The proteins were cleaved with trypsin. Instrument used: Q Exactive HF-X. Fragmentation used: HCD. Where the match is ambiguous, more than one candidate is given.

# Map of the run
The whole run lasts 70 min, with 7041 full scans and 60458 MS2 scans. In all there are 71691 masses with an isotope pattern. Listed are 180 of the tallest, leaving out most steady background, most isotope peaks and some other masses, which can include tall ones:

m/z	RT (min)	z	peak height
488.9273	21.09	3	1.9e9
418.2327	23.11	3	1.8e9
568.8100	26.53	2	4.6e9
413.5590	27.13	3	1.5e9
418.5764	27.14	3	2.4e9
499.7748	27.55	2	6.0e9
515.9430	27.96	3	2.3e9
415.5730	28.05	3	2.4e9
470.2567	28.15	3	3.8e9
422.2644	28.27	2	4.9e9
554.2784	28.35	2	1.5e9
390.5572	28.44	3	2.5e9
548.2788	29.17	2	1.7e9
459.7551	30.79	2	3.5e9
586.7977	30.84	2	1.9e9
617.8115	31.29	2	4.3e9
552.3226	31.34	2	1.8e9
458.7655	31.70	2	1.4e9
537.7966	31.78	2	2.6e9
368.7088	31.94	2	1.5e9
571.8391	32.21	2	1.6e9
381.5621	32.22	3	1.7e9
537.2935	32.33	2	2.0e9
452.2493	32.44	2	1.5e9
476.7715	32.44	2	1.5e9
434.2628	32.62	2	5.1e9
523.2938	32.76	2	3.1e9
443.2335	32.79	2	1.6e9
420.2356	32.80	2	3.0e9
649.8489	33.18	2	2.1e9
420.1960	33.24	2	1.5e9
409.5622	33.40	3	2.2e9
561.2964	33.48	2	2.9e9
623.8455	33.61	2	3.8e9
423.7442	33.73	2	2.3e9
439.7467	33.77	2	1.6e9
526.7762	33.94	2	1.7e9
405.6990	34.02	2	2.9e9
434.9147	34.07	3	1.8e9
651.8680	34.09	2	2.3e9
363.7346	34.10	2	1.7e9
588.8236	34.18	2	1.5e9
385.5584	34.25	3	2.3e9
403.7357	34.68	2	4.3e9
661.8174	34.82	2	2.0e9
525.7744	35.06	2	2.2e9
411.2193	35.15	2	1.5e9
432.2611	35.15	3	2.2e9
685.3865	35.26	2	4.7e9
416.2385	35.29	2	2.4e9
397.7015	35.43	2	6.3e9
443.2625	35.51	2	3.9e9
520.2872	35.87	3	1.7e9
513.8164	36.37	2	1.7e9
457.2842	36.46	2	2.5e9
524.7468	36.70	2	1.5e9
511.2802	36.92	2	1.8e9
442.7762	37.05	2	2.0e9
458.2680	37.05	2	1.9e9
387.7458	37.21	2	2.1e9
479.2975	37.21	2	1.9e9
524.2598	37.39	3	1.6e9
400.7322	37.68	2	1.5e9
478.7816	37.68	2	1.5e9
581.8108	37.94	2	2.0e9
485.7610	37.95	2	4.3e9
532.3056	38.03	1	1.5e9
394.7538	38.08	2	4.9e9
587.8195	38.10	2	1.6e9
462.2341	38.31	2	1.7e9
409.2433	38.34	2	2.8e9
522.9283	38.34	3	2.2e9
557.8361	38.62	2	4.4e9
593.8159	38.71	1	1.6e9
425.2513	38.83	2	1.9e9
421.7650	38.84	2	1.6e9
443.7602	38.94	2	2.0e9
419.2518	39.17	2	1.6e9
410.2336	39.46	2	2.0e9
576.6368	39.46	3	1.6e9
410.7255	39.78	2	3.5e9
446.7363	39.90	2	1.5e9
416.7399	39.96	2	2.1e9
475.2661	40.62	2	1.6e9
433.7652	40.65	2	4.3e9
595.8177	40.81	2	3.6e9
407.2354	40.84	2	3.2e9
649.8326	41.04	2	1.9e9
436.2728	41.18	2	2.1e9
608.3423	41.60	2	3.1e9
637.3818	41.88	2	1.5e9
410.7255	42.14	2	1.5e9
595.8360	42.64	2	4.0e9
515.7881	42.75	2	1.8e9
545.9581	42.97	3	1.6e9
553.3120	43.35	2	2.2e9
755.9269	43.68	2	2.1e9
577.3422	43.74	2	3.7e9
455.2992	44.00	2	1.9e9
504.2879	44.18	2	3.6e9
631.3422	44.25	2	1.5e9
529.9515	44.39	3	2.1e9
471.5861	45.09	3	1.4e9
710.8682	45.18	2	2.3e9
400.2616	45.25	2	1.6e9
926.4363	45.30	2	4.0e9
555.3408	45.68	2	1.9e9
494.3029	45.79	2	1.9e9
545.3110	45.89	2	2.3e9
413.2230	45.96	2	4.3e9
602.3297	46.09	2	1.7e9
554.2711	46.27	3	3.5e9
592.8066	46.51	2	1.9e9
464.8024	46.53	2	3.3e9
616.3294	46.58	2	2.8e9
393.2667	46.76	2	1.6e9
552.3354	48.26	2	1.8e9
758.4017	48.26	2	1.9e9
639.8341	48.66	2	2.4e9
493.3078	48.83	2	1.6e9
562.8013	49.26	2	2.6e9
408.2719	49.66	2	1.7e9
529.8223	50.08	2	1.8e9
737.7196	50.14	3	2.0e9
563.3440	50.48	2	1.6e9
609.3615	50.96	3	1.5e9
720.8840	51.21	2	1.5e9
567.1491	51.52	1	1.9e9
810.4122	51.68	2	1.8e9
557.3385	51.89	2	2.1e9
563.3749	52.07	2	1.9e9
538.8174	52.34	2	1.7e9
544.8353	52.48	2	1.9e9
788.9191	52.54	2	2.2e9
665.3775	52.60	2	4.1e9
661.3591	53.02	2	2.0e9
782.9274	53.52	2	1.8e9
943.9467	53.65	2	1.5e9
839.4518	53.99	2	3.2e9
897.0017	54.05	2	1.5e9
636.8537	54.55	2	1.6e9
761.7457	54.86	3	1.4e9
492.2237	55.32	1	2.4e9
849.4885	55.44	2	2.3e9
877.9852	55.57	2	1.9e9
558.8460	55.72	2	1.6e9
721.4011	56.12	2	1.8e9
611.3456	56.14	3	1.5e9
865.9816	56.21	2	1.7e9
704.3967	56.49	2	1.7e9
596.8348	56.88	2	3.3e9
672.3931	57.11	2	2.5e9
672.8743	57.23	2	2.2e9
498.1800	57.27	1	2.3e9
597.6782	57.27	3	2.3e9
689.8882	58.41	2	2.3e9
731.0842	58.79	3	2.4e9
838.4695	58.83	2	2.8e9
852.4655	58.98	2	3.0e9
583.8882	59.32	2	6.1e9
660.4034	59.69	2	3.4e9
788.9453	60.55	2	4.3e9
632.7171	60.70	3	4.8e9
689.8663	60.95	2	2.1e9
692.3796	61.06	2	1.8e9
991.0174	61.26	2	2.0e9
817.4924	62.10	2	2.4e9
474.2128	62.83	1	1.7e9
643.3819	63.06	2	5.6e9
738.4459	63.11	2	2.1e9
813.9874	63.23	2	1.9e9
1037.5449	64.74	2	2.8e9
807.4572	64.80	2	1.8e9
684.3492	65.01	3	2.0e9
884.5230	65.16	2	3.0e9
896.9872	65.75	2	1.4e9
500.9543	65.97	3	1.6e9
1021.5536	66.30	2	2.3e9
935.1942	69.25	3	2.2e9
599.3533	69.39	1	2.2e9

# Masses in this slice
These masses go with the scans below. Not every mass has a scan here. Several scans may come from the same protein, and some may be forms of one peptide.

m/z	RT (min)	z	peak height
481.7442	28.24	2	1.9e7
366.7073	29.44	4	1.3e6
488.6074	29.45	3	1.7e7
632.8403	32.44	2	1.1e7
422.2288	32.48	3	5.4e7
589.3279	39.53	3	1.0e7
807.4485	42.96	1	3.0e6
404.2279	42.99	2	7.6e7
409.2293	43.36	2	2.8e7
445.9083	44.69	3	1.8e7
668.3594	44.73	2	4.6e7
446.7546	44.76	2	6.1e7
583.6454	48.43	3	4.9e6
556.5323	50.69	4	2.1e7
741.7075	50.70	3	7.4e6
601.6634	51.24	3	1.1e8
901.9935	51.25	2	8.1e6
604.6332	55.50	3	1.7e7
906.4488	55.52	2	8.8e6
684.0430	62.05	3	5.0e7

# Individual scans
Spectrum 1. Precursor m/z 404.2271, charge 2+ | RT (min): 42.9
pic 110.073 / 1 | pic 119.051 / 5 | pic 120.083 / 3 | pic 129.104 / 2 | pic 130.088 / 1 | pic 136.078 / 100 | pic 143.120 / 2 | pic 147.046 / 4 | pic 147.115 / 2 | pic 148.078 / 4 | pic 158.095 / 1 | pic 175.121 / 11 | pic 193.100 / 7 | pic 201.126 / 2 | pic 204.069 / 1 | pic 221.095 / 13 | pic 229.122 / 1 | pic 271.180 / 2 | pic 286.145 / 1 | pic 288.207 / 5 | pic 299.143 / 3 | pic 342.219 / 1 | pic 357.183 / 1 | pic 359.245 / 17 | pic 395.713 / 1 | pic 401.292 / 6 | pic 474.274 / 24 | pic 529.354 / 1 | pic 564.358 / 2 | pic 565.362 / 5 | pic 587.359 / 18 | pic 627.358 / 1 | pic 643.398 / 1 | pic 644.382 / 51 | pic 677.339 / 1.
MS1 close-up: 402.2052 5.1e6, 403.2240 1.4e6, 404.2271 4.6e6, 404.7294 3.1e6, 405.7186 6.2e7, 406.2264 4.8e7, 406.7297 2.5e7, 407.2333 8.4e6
Suggested sequence: YGLDALR [0.99]
Interpreted peaks: immonium Y at 136.078 | y1-17 at 158.095 | y1 at 175.121 | a2 at 193.100 | int LD-28 at 201.126 | b2 at 221.095 | int LD at 229.122 | y2-17 at 271.180 | int GLD at 286.145 | y2 at 288.207 | y3-17 at 342.219 | int GLDA at 357.183 | y3 at 359.245 | precursor-17^2 at 395.713 | y4 at 474.274 | y5 at 587.359 | y6-17 at 627.358 | y6 at 644.382

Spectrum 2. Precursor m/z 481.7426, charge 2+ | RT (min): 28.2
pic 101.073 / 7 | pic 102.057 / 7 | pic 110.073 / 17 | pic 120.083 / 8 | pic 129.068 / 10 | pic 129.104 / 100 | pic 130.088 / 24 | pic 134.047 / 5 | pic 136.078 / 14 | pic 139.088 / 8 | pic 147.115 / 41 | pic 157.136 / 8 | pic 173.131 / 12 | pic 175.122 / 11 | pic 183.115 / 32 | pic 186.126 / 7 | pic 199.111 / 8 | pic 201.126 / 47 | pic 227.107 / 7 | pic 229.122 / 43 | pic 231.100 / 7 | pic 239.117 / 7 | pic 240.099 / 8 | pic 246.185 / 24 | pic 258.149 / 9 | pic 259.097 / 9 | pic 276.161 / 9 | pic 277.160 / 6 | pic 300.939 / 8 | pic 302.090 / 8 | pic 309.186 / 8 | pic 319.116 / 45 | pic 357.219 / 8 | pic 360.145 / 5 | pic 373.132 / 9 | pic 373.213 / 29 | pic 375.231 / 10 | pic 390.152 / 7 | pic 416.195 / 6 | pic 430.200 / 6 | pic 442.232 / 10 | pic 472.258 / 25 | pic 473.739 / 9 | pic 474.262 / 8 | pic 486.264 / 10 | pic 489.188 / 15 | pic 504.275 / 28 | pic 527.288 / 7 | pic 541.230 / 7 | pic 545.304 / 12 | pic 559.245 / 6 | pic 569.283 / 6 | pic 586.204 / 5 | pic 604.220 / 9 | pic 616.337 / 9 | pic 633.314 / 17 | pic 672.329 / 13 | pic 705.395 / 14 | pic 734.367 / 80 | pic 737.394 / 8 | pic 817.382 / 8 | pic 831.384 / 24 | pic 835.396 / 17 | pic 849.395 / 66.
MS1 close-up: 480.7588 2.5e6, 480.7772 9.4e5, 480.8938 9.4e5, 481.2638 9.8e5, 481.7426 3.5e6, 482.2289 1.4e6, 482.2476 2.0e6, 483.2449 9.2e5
Suggested sequence: LDTEEEVK [0.99]
Interpreted peaks: immonium E at 102.057 | y1-18 at 129.104 | y1-17 at 130.088 | y1 at 147.115 | a2 at 201.126 | b2 at 229.122 | int TE at 231.100 | y2 at 246.185 | int EE at 259.097 | y3-18 at 357.219 | int TEE at 360.145 | y3 at 375.231 | y7-18^2 at 416.195 | y4-18 at 486.264 | int TEEE at 489.188 | y4 at 504.275 | y5 at 633.314 | y6 at 734.367 | y7-18 at 831.384 | y7 at 849.395

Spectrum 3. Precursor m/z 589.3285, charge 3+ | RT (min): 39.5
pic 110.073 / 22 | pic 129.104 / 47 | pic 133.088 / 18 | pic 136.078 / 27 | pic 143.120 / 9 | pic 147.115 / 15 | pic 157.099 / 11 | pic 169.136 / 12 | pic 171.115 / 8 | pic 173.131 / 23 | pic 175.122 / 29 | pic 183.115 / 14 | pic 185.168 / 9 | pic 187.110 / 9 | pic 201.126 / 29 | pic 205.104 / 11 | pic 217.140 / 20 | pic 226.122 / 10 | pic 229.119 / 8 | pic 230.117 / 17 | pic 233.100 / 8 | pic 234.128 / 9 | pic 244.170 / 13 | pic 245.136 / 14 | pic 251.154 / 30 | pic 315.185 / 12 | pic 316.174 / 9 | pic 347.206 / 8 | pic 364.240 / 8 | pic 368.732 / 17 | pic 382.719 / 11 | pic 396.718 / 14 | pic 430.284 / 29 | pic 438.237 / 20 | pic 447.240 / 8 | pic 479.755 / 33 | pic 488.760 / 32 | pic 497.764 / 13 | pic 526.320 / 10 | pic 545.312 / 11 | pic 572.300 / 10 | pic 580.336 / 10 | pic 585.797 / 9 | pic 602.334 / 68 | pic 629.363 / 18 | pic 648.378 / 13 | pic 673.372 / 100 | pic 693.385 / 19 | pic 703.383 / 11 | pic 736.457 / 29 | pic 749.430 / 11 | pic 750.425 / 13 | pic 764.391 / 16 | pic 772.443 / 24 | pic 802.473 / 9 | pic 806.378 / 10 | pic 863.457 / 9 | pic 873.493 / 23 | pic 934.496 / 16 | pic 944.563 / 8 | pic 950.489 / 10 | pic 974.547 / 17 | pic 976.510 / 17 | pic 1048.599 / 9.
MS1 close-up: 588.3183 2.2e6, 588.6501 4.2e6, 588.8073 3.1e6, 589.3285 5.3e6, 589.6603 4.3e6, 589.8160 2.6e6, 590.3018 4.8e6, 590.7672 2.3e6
Suggested sequence: LHIGHAYTTVAGDAIAR [0.90]
Interpreted peaks: immonium H at 110.073 | immonium Y at 136.078 | int IG-28 at 143.120 | int IG at 171.115 | int TV-28 at 173.131 | y1 at 175.122 | int TV-18 at 183.115 | int TV at 201.126 | b2 at 251.154 | b6^2 at 315.185 | b3 at 364.240 | b7^2 at 396.718 | y4 at 430.284 | b8-18^2 at 438.237 | b8^2 at 447.240 | b9-18^2 at 488.760 | b9^2 at 497.764 | y5 at 545.312 | y6 at 602.334 | b6 at 629.363 | y7 at 673.372 | y8 at 772.443 | y9 at 873.493 | y10 at 974.547 | b9-18 at 976.510

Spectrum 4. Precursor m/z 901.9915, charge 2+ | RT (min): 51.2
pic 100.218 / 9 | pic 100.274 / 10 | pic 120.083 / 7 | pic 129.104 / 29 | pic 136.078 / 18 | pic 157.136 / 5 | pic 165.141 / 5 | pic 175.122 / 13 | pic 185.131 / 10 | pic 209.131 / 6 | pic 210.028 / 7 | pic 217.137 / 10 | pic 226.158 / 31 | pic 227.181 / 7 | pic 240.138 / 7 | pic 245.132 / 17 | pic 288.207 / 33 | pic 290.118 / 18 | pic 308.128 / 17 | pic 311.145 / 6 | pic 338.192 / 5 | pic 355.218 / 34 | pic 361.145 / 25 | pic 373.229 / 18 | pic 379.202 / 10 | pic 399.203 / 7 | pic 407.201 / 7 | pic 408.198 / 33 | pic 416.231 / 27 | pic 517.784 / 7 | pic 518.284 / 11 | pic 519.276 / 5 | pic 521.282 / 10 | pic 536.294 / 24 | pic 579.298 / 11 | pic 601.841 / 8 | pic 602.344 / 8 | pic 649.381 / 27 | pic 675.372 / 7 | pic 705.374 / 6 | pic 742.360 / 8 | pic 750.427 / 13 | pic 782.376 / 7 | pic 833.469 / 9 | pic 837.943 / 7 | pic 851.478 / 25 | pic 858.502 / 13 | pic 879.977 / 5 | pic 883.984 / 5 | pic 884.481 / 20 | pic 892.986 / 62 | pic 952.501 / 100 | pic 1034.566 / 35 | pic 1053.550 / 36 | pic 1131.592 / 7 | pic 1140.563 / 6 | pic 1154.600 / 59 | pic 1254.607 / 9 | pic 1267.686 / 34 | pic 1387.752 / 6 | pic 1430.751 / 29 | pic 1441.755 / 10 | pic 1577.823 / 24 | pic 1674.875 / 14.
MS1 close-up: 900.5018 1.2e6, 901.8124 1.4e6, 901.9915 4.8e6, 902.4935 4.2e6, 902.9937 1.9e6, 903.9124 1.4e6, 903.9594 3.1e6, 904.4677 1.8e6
Suggested sequence: KPFYLTTPIYYPSGR [0.99]
Interpreted peaks: immonium F at 120.083 | immonium Y at 136.078 | y1 at 175.122 | b2-17 at 209.131 | int PF-28 at 217.137 | b2 at 226.158 | int PF at 245.132 | int FY at 311.145 | b3-18 at 355.218 | b3 at 373.229 | y4-17 at 399.203 | int PFY at 408.198 | y4 at 416.231 | b4-18 at 518.284 | int PFYL at 521.282 | b4 at 536.294 | y5 at 579.298 | b5 at 649.381 | y6 at 742.360 | b6 at 750.427 | b7-18 at 833.469 | y14^2 at 837.943 | b7 at 851.478 | precursor-18^2 at 892.986 | y8 at 952.501 | y9 at 1053.550 | y10 at 1154.600 | y11 at 1267.686 | b11 at 1387.752 | y12 at 1430.751 | y13 at 1577.823 | y14 at 1674.875

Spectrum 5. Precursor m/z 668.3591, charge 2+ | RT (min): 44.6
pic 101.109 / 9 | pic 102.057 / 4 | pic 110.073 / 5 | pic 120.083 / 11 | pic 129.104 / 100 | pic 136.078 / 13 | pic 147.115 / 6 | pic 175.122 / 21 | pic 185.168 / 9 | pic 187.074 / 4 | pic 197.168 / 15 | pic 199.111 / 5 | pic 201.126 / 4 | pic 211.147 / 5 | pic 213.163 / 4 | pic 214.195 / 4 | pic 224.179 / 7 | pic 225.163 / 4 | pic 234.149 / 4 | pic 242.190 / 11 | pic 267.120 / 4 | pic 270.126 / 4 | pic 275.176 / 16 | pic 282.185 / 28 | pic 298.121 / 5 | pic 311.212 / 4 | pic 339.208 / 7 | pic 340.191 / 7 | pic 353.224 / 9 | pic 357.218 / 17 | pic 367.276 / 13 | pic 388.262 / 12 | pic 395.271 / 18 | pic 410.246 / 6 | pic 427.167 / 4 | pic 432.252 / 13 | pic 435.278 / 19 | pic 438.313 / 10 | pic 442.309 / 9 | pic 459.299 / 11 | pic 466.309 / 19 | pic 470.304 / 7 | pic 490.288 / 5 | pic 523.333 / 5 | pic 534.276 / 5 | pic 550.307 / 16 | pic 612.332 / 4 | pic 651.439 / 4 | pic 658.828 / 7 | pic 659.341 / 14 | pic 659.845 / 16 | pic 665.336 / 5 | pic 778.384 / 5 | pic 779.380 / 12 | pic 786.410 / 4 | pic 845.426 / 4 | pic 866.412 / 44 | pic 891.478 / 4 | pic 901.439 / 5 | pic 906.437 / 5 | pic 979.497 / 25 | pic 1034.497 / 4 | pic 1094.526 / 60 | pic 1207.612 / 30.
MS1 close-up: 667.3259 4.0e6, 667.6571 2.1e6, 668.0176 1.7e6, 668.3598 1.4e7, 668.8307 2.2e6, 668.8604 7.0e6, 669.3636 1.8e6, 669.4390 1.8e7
Suggested sequence: KLDISNDDFIR [0.99]
Interpreted peaks: a1 at 101.109 | immonium F at 120.083 | y1 at 175.122 | int IS at 201.126 | a2 at 214.195 | b2-18 at 224.179 | b2-17 at 225.163 | b2 at 242.190 | b3-18 at 339.208 | b3-17 at 340.191 | b3 at 357.218 | y3 at 435.278 | a4 at 442.309 | b4 at 470.304 | y4 at 550.307 | precursor-17^2 at 659.845 | y5 at 665.336 | y6 at 779.380 | b7 at 786.410 | y7 at 866.412 | b8 at 901.439 | y8 at 979.497 | y9 at 1094.526 | y10 at 1207.612

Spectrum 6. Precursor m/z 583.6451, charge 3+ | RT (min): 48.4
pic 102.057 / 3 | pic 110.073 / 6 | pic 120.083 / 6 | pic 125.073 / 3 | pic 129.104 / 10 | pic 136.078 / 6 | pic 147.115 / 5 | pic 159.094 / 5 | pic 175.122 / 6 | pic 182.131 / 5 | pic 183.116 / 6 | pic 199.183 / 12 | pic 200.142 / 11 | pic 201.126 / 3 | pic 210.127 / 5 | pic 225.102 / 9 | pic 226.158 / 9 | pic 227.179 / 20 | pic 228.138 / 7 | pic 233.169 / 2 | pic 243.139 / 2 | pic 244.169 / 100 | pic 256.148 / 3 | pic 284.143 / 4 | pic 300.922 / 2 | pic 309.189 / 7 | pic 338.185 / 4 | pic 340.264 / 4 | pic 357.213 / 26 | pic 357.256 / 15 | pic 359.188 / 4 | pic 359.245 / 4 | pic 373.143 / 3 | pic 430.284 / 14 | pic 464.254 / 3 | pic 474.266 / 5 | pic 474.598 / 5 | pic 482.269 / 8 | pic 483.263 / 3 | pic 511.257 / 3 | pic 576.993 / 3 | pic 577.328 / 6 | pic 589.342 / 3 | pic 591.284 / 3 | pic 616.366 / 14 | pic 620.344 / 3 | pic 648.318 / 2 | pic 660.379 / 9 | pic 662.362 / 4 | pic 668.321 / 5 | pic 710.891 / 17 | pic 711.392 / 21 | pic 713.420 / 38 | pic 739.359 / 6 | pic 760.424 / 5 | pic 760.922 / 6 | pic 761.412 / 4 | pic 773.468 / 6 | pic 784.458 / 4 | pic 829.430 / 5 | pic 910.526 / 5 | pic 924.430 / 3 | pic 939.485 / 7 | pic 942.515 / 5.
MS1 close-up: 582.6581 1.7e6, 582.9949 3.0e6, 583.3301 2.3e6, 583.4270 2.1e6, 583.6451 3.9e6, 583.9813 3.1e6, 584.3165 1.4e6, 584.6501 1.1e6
Suggested sequence: TNKYIDETAPWALAR [0.99]
Interpreted peaks: immonium E at 102.057 | immonium Y at 136.078 | immonium W at 159.094 | y1 at 175.122 | y6^2 at 357.213 | b6-18^2 at 359.188 | y3 at 359.245 | y4 at 430.284 | y5 at 616.366 | b5 at 620.344 | y6 at 713.420 | y7 at 784.458
Probably co-isolated: QVVPGDQLHLAAEITR [z=3] - b2 at 228.138 | y5 at 589.342 | y6 at 660.379 | y7 at 773.468 | y8 at 910.526

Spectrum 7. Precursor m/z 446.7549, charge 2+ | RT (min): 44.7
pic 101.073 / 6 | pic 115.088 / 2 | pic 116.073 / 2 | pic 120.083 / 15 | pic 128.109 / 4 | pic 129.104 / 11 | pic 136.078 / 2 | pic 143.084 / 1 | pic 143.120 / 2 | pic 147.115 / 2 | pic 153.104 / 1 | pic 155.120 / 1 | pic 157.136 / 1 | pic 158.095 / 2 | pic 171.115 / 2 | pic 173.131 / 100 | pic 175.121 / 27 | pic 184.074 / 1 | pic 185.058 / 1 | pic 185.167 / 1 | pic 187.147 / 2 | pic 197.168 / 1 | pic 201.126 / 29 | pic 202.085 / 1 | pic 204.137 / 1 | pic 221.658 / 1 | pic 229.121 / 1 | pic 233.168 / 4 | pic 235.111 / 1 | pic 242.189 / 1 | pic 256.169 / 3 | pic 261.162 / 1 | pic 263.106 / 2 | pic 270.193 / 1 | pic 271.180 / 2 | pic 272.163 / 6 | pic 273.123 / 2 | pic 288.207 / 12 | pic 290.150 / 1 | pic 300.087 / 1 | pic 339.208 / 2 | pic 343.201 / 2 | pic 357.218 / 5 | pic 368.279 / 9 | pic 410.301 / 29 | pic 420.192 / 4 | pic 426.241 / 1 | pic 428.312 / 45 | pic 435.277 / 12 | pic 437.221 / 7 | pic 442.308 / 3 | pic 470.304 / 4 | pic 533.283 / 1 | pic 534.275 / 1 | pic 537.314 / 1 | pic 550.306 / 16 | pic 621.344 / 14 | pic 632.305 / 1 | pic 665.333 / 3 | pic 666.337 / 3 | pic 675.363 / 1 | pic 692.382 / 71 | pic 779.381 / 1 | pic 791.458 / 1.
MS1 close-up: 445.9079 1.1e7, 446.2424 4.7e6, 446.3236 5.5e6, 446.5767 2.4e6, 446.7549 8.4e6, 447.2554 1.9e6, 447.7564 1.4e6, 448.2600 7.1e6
Suggested sequence: TVAAIFDR [0.99]
Interpreted peaks: int AA-28 at 115.088 | immonium F at 120.083 | int AA at 143.084 | int VA-28 at 143.120 | y1-17 at 158.095 | int VA at 171.115 | a2 at 173.131 | y1 at 175.121 | b2 at 201.126 | int IF-28 at 233.168 | int FD-28 at 235.111 | int AAI at 256.169 | int IF at 261.162 | int FD at 263.106 | b3 at 272.163 | y2-17 at 273.123 | y2 at 290.150 | b4 at 343.201 | y3-17 at 420.192 | y3 at 437.221 | y4-17 at 533.283 | y4 at 550.306 | y5 at 621.344 | y6 at 692.382 | y7 at 791.458
Probably co-isolated: KLDISNDDFIR [z=3] - b2 at 242.189 | y2 at 288.207 | b3 at 357.218 | y3 at 435.277 | b4 at 470.304 | y5 at 665.333 | y6 at 779.381

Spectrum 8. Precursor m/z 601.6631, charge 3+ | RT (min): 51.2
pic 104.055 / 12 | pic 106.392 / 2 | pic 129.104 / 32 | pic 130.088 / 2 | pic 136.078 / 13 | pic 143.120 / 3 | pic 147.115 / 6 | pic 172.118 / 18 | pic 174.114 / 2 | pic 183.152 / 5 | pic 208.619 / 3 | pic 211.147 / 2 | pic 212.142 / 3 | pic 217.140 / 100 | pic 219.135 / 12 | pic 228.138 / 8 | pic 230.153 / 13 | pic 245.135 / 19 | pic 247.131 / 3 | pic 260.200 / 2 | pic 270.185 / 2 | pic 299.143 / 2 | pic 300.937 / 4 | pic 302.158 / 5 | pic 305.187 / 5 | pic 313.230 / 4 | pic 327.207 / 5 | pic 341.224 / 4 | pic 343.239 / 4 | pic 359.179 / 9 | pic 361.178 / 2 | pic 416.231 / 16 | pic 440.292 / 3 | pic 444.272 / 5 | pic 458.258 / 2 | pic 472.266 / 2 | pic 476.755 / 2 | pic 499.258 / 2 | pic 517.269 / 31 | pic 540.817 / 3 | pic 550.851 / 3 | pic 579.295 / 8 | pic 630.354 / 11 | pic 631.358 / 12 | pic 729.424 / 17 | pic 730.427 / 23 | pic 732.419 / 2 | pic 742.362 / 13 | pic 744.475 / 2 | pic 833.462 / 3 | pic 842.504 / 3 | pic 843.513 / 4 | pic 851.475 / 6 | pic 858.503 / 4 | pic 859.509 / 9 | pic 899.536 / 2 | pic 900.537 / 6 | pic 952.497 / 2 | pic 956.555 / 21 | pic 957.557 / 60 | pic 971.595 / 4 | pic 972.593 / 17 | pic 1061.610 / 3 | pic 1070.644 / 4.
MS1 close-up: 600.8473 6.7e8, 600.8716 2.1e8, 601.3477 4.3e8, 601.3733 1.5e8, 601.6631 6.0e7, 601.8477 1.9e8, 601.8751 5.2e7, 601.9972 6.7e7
Same neutral mass as scan 4, in a different charge state and at about the same time. Recurring here: scan 4's b7, y4, y5, y6 and y8.
Suggested sequence: KPFYLTTPIYYPSGR [0.90]
Interpreted peaks: immonium Y at 136.078 | y4^2 at 208.619 | y4 at 416.231 | y8^2 at 476.755 | y5 at 579.295 | b5-18 at 631.358 | b6-18 at 732.419 | y6 at 742.362 | b7-18 at 833.462 | b7 at 851.475 | y8 at 952.497 | b9 at 1061.610
Probably co-isolated: MIGGIVLPDSAK [z=2] - y1 at 147.115 | b2 at 245.135 | b3 at 302.158 | y3 at 305.187 | b4 at 359.179 | b5 at 472.266 | y5 at 517.269 | y6 at 630.354 | y7 at 729.424 | y8 at 842.504 | y9 at 899.536 | y10 at 956.555

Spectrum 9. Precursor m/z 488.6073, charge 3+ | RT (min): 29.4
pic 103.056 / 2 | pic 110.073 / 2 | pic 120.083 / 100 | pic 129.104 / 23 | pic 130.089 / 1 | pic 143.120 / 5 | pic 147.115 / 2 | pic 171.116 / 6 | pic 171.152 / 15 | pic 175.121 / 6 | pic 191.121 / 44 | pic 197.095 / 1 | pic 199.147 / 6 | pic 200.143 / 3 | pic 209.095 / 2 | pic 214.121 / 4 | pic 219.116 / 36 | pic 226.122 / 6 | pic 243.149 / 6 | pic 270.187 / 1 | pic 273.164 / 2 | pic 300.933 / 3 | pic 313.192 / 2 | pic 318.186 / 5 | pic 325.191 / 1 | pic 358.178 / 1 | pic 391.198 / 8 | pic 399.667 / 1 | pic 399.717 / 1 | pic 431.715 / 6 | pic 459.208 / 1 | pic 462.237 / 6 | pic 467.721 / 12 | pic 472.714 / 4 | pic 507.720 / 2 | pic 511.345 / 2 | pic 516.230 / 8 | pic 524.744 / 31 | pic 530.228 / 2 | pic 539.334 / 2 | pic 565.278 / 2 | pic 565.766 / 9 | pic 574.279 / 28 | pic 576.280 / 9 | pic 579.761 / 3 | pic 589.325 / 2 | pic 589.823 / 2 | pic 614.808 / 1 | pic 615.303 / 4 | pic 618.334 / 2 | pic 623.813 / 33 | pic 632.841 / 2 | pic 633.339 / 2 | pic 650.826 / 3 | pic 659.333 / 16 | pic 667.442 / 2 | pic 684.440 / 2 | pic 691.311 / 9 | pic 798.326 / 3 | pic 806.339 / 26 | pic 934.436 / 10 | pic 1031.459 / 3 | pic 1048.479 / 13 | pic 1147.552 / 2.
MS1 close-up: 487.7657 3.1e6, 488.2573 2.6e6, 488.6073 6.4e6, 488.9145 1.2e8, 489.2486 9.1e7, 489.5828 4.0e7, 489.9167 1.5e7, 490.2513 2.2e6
Suggested sequence: AKSPDSGHPVELVK [0.90]
Interpreted peaks: immonium H at 110.073 | y1-18 at 129.104 | y1-17 at 130.089 | y1 at 147.115 | b2 at 200.143 | y11^2 at 589.325 | y11^2 iso1 at 589.823 | y12^2 at 632.841 | y12^2 iso1 at 633.339 | y6 at 684.440
Probably co-isolated: FAVVNKDDNASER [z=3] - y1 at 175.121 | b2 at 219.116 | b3 at 318.186 | y3 at 391.198 | y4 at 462.237 | y5 at 576.280 | y6 at 691.311 | y7 at 806.339 | y8 at 934.436 | y9 at 1048.479 | y10 at 1147.552

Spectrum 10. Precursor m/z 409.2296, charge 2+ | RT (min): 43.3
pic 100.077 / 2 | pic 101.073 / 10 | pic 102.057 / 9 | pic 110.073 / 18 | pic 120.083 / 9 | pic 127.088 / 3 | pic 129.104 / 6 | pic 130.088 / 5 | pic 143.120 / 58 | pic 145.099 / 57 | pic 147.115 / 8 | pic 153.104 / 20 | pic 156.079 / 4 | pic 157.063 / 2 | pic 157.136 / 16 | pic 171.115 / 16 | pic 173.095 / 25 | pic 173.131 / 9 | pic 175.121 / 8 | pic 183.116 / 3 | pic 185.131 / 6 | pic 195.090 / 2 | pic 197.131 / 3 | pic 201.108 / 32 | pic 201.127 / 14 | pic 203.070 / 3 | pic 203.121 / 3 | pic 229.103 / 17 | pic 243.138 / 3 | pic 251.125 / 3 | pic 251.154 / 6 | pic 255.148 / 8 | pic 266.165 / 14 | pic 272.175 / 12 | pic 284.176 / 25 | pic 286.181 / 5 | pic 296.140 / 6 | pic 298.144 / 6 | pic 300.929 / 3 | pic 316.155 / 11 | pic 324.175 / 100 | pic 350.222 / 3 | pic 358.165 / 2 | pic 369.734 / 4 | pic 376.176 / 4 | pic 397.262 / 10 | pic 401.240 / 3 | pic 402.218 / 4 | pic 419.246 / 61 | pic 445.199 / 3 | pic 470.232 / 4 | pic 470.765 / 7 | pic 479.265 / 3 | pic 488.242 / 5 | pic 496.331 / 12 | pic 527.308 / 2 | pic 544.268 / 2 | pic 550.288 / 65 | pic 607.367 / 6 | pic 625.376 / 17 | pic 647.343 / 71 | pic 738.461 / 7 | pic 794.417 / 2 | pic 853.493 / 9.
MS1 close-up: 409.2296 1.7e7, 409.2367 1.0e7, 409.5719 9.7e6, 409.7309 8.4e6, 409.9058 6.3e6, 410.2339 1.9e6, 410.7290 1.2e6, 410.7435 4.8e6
Suggested sequence: AVPMFPR [0.98]
Interpreted peaks: immonium F at 120.083 | a2 at 143.120 | b2-18 at 153.104 | b2 at 171.115 | y1 at 175.121 | int VP at 197.131 | int PM-28 at 201.108 | int PM at 229.103 | y2-17 at 255.148 | y2 at 272.175 | y5^2 at 324.175 | int PMF at 376.176 | y3-17 at 402.218 | y3 at 419.246 | y4 at 550.288 | y5 at 647.343
Probably co-isolated: TALSDIEVIHK [z=3] - y1 at 147.115 | b2 at 173.095 | y2 at 284.176 | b3 at 286.181 | y3 at 397.262 | b5 at 488.242 | y4 at 496.331 | y5 at 625.376 | y6 at 738.461 | y7 at 853.493

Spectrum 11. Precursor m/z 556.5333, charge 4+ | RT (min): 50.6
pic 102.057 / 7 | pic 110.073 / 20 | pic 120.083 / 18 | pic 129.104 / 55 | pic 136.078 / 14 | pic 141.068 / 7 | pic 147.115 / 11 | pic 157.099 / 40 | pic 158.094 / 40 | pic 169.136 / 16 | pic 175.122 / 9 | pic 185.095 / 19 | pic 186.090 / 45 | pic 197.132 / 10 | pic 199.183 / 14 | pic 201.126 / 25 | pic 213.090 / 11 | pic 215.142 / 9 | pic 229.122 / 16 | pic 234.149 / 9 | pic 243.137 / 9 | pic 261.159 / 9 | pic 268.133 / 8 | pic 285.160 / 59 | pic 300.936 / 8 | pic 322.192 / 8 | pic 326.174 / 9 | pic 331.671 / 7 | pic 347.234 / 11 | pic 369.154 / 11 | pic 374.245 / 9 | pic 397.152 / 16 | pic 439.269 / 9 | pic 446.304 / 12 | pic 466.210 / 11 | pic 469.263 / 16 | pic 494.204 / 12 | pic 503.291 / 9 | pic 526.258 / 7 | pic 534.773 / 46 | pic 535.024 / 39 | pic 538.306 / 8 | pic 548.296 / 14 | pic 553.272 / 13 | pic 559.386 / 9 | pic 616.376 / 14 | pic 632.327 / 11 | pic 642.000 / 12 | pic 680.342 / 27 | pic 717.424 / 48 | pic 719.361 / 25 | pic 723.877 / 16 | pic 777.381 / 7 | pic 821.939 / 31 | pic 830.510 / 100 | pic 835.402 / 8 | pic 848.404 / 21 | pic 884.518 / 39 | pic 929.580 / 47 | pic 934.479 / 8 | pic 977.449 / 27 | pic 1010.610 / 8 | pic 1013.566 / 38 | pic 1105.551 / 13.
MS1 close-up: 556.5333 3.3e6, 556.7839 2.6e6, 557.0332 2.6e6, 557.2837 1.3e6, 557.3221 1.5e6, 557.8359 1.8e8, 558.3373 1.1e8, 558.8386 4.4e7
Suggested sequence: SPDSGHPVELVKEESYFFR [0.99]
Interpreted peaks: immonium E at 102.057 | immonium H at 110.073 | immonium F at 120.083 | immonium Y at 136.078 | a2 at 157.099 | y1-17 at 158.094 | y1 at 175.122 | b2 at 185.095 | y2 at 322.192 | int PVE at 326.174 | int DSGH at 397.152 | y3 at 469.263 | int PDSGH at 494.204 | y18^4 at 534.773 | y18^4 iso1 at 535.024 | y13^3 at 548.296 | y8^2 at 553.272 | y4 at 632.327 | y16^3 at 642.000 | y17^3 at 680.342 | y5 at 719.361 | y11^2 at 723.877 | y13^2 at 821.939 | y6 at 848.404 | y7 at 977.449 | y8 at 1105.551

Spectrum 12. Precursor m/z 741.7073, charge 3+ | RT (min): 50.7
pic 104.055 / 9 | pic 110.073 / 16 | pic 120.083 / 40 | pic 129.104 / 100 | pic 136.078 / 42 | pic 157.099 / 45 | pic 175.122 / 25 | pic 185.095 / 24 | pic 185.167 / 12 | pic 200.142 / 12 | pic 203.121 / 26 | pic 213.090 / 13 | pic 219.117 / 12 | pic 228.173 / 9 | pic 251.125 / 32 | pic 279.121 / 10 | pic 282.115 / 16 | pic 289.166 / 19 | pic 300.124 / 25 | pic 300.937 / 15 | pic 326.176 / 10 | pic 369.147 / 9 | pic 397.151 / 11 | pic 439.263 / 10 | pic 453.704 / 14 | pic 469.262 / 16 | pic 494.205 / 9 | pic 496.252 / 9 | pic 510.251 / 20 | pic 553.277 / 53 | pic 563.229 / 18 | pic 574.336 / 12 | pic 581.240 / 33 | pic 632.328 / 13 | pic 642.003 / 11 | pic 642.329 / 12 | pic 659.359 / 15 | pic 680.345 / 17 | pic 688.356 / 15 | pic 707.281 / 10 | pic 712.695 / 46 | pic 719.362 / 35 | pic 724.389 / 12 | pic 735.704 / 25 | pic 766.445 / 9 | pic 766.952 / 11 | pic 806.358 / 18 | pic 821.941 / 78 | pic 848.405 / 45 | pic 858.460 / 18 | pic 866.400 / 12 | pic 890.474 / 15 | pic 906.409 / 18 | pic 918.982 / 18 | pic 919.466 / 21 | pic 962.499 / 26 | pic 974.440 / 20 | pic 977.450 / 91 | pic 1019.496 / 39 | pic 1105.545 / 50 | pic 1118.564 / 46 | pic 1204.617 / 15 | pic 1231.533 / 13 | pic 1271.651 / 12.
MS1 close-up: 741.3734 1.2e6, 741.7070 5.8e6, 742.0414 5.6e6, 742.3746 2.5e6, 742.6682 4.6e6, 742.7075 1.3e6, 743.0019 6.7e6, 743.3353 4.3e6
The same neutral mass as scan 11, at another charge and at about the same time. Recurring here: scan 11's y5, y6, y7, y8, y8^2, y13^2, y16^3 and y17^3.
Suggested sequence: SPDSGHPVELVKEESYFFR [0.99]
Interpreted peaks: immonium H at 110.073 | immonium F at 120.083 | immonium Y at 136.078 | a2 at 157.099 | y1 at 175.122 | b2 at 185.095 | int PD at 213.090 | int VK at 228.173 | b6-18^2 at 282.115 | b3 at 300.124 | int PVE at 326.176 | b4-18 at 369.147 | int DSGH at 397.151 | int PVEL at 439.263 | b9^2 at 453.704 | y3 at 469.262 | int PDSGH at 494.205 | b10^2 at 510.251 | y8^2 at 553.277 | b6-18 at 563.229 | b6 at 581.240 | y4 at 632.328 | y16^3 at 642.003 | y10^2 at 659.359 | y17^3 at 680.345 | b13^2 at 688.356 | y18^3 at 712.695 | y5 at 719.362 | precursor-18^3 at 735.704 | y13^2 at 821.941 | y6 at 848.405 | y14^2 at 890.474 | b9 at 906.409 | y15^2 at 918.982 | y16^2 at 962.499 | y7 at 977.450 | b10 at 1019.496 | y8 at 1105.545 | b11 at 1118.564 | y9 at 1204.617

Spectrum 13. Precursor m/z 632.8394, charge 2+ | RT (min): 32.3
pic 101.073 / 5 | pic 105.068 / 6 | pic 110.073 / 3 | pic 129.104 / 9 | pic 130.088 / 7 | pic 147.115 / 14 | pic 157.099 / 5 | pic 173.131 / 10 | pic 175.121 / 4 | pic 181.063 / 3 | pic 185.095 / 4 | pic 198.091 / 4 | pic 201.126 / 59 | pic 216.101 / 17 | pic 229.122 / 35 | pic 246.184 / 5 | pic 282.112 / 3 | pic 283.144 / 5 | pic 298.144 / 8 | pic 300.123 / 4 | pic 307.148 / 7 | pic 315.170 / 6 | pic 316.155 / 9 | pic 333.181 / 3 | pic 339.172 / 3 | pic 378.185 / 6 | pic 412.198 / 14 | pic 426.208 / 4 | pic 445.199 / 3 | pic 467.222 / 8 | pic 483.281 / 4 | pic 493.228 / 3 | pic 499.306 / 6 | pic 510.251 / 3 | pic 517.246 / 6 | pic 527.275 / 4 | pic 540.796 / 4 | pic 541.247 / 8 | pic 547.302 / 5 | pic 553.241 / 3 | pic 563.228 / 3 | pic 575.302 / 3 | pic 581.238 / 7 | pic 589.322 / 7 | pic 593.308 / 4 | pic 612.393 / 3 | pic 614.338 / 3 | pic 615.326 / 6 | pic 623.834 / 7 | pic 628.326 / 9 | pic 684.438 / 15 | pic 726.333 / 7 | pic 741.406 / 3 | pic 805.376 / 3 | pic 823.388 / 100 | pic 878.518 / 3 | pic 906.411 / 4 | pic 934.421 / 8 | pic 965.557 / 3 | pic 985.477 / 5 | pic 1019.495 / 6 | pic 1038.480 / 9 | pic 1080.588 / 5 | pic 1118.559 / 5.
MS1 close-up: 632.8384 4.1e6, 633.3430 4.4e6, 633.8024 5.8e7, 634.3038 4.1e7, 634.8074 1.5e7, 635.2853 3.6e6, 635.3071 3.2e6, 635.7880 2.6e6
Against scan 9, this peptide measures about 199.14 Da lighter. The peaks in common include that scan's y1, y6 and y11^2.
Suggested sequence: SPDSGHPVELVK [0.99]
Interpreted peaks: immonium H at 110.073 | y1-18 at 129.104 | y1-17 at 130.088 | y1 at 147.115 | a2 at 157.099 | b2 at 185.095 | y2 at 246.184 | b3-18 at 282.112 | b3 at 300.123 | y9^2 at 483.281 | b10^2 at 510.251 | y10^2 at 540.796 | a6 at 553.241 | b6-18 at 563.228 | b6 at 581.238 | y11^2 at 589.322 | precursor-18^2 at 623.834 | y6 at 684.438 | y8 at 878.518 | b9 at 906.411 | y9 at 965.557 | b10 at 1019.495 | y10 at 1080.588 | b11 at 1118.559
Probably co-isolated: DLSQPGQYAC(+57.02)K [z=2] - b2 at 229.122 | y2 at 307.148 | b3 at 316.155 | y3 at 378.185 | y6 at 726.333 | y7 at 823.388 | y9 at 1038.480

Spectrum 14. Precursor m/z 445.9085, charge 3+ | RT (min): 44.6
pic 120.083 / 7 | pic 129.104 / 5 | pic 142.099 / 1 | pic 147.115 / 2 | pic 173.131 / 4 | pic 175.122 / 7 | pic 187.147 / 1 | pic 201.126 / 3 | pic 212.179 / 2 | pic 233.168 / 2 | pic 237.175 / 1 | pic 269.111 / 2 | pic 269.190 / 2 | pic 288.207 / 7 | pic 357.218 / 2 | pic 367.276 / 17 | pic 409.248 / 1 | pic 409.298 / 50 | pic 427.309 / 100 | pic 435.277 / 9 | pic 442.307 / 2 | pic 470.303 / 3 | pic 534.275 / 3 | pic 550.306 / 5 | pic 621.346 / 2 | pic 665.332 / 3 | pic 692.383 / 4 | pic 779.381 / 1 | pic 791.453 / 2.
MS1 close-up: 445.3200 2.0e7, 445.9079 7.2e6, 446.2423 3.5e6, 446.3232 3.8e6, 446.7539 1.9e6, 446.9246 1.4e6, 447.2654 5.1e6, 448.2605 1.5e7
Same neutral mass as scan 5, at another charge and at about the same time. Recurring here: scan 5's b3, b4, y1, y3, y4, y5 and y6.
Suggested sequence: KLDISNDDFIR [0.99]
Interpreted peaks: immonium F at 120.083 | y1 at 175.122 | y2 at 288.207 | b3 at 357.218 | y3 at 435.277 | a4 at 442.307 | b4 at 470.303 | y4 at 550.306 | y5 at 665.332 | y6 at 779.381

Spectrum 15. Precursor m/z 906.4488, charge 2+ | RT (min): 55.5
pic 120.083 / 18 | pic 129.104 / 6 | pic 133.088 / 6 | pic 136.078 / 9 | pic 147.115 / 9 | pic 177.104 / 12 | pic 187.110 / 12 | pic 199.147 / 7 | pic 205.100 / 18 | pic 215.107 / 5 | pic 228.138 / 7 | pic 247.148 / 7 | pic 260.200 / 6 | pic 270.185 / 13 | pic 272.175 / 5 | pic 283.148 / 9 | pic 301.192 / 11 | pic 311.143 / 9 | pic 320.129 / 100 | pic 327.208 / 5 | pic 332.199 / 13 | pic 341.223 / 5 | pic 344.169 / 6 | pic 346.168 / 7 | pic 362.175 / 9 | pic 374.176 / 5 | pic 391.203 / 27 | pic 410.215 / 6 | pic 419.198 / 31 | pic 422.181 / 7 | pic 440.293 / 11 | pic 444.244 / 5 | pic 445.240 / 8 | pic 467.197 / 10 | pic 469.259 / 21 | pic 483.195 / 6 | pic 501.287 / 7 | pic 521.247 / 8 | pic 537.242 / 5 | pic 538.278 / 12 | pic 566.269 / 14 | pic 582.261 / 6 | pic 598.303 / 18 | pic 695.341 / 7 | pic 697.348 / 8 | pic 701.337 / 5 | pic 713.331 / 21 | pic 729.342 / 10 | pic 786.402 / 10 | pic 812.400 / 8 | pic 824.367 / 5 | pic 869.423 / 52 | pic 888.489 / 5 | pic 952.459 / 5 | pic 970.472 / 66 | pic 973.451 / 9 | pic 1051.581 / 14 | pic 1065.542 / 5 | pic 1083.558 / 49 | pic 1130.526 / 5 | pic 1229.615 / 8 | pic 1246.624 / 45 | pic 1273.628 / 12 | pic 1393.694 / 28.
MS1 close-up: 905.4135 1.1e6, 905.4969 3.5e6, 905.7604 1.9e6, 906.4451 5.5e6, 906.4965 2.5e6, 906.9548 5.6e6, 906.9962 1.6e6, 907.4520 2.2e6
Suggested sequence: GFDVFYLTGVDEHGQK [0.99]
Interpreted peaks: immonium F at 120.083 | y1-18 at 129.104 | immonium Y at 136.078 | y1 at 147.115 | a2 at 177.104 | int DV-28 at 187.110 | b2 at 205.100 | int DV at 215.107 | int VF at 247.148 | int FY-28 at 283.148 | int FY at 311.143 | b3 at 320.129 | y3 at 332.199 | int FDV at 362.175 | a4 at 391.203 | int VFY at 410.215 | b4 at 419.198 | y4 at 469.259 | b5 at 566.269 | y5 at 598.303 | y12^2 at 697.348 | y6 at 713.331 | y7 at 812.400 | y8 at 869.423 | y9-18 at 952.459 | y9 at 970.472 | y10-18 at 1065.542 | y10 at 1083.558 | y11 at 1246.624 | y12 at 1393.694

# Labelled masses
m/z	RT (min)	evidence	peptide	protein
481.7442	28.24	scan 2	LDTEEEVK	metS
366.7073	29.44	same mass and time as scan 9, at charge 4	AKSPDSGHPVELVK	metS
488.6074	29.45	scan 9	AKSPDSGHPVELVK	metS
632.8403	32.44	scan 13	SPDSGHPVELVK	metS
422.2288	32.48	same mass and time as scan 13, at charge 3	SPDSGHPVELVK	metS
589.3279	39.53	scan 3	LHIGHAYTTVAGDAIAR	metS
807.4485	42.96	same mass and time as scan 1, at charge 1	YGLDALR	metS
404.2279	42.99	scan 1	YGLDALR	metS
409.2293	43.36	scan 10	AVPMFPR	metS
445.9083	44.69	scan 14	KLDISNDDFIR	metS
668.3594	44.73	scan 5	KLDISNDDFIR	metS
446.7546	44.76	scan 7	TVAAIFDR	metS
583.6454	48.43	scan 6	TNKYIDETAPWALAR	metS
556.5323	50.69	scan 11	SPDSGHPVELVKEESYFFR	metS
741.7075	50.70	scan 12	SPDSGHPVELVKEESYFFR	metS
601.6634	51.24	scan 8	KPFYLTTPIYYPSGR	metS
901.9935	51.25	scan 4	KPFYLTTPIYYPSGR	metS
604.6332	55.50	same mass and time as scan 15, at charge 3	GFDVFYLTGVDEHGQK	metS
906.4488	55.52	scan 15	GFDVFYLTGVDEHGQK	metS
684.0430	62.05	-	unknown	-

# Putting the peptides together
- Scans 1, 2, 3, 4, 5, 6, 7, 8, 9, 10, 11, 12, 13, 14 and 15: 12 peptides of Methionine--tRNA ligase (metS, A0A1D2KGM5). These scans cover residues 6-37, 43-58, 87-97, 106-113, 156-176, 329-335, 434-448 and 518-532 of its 664 residues.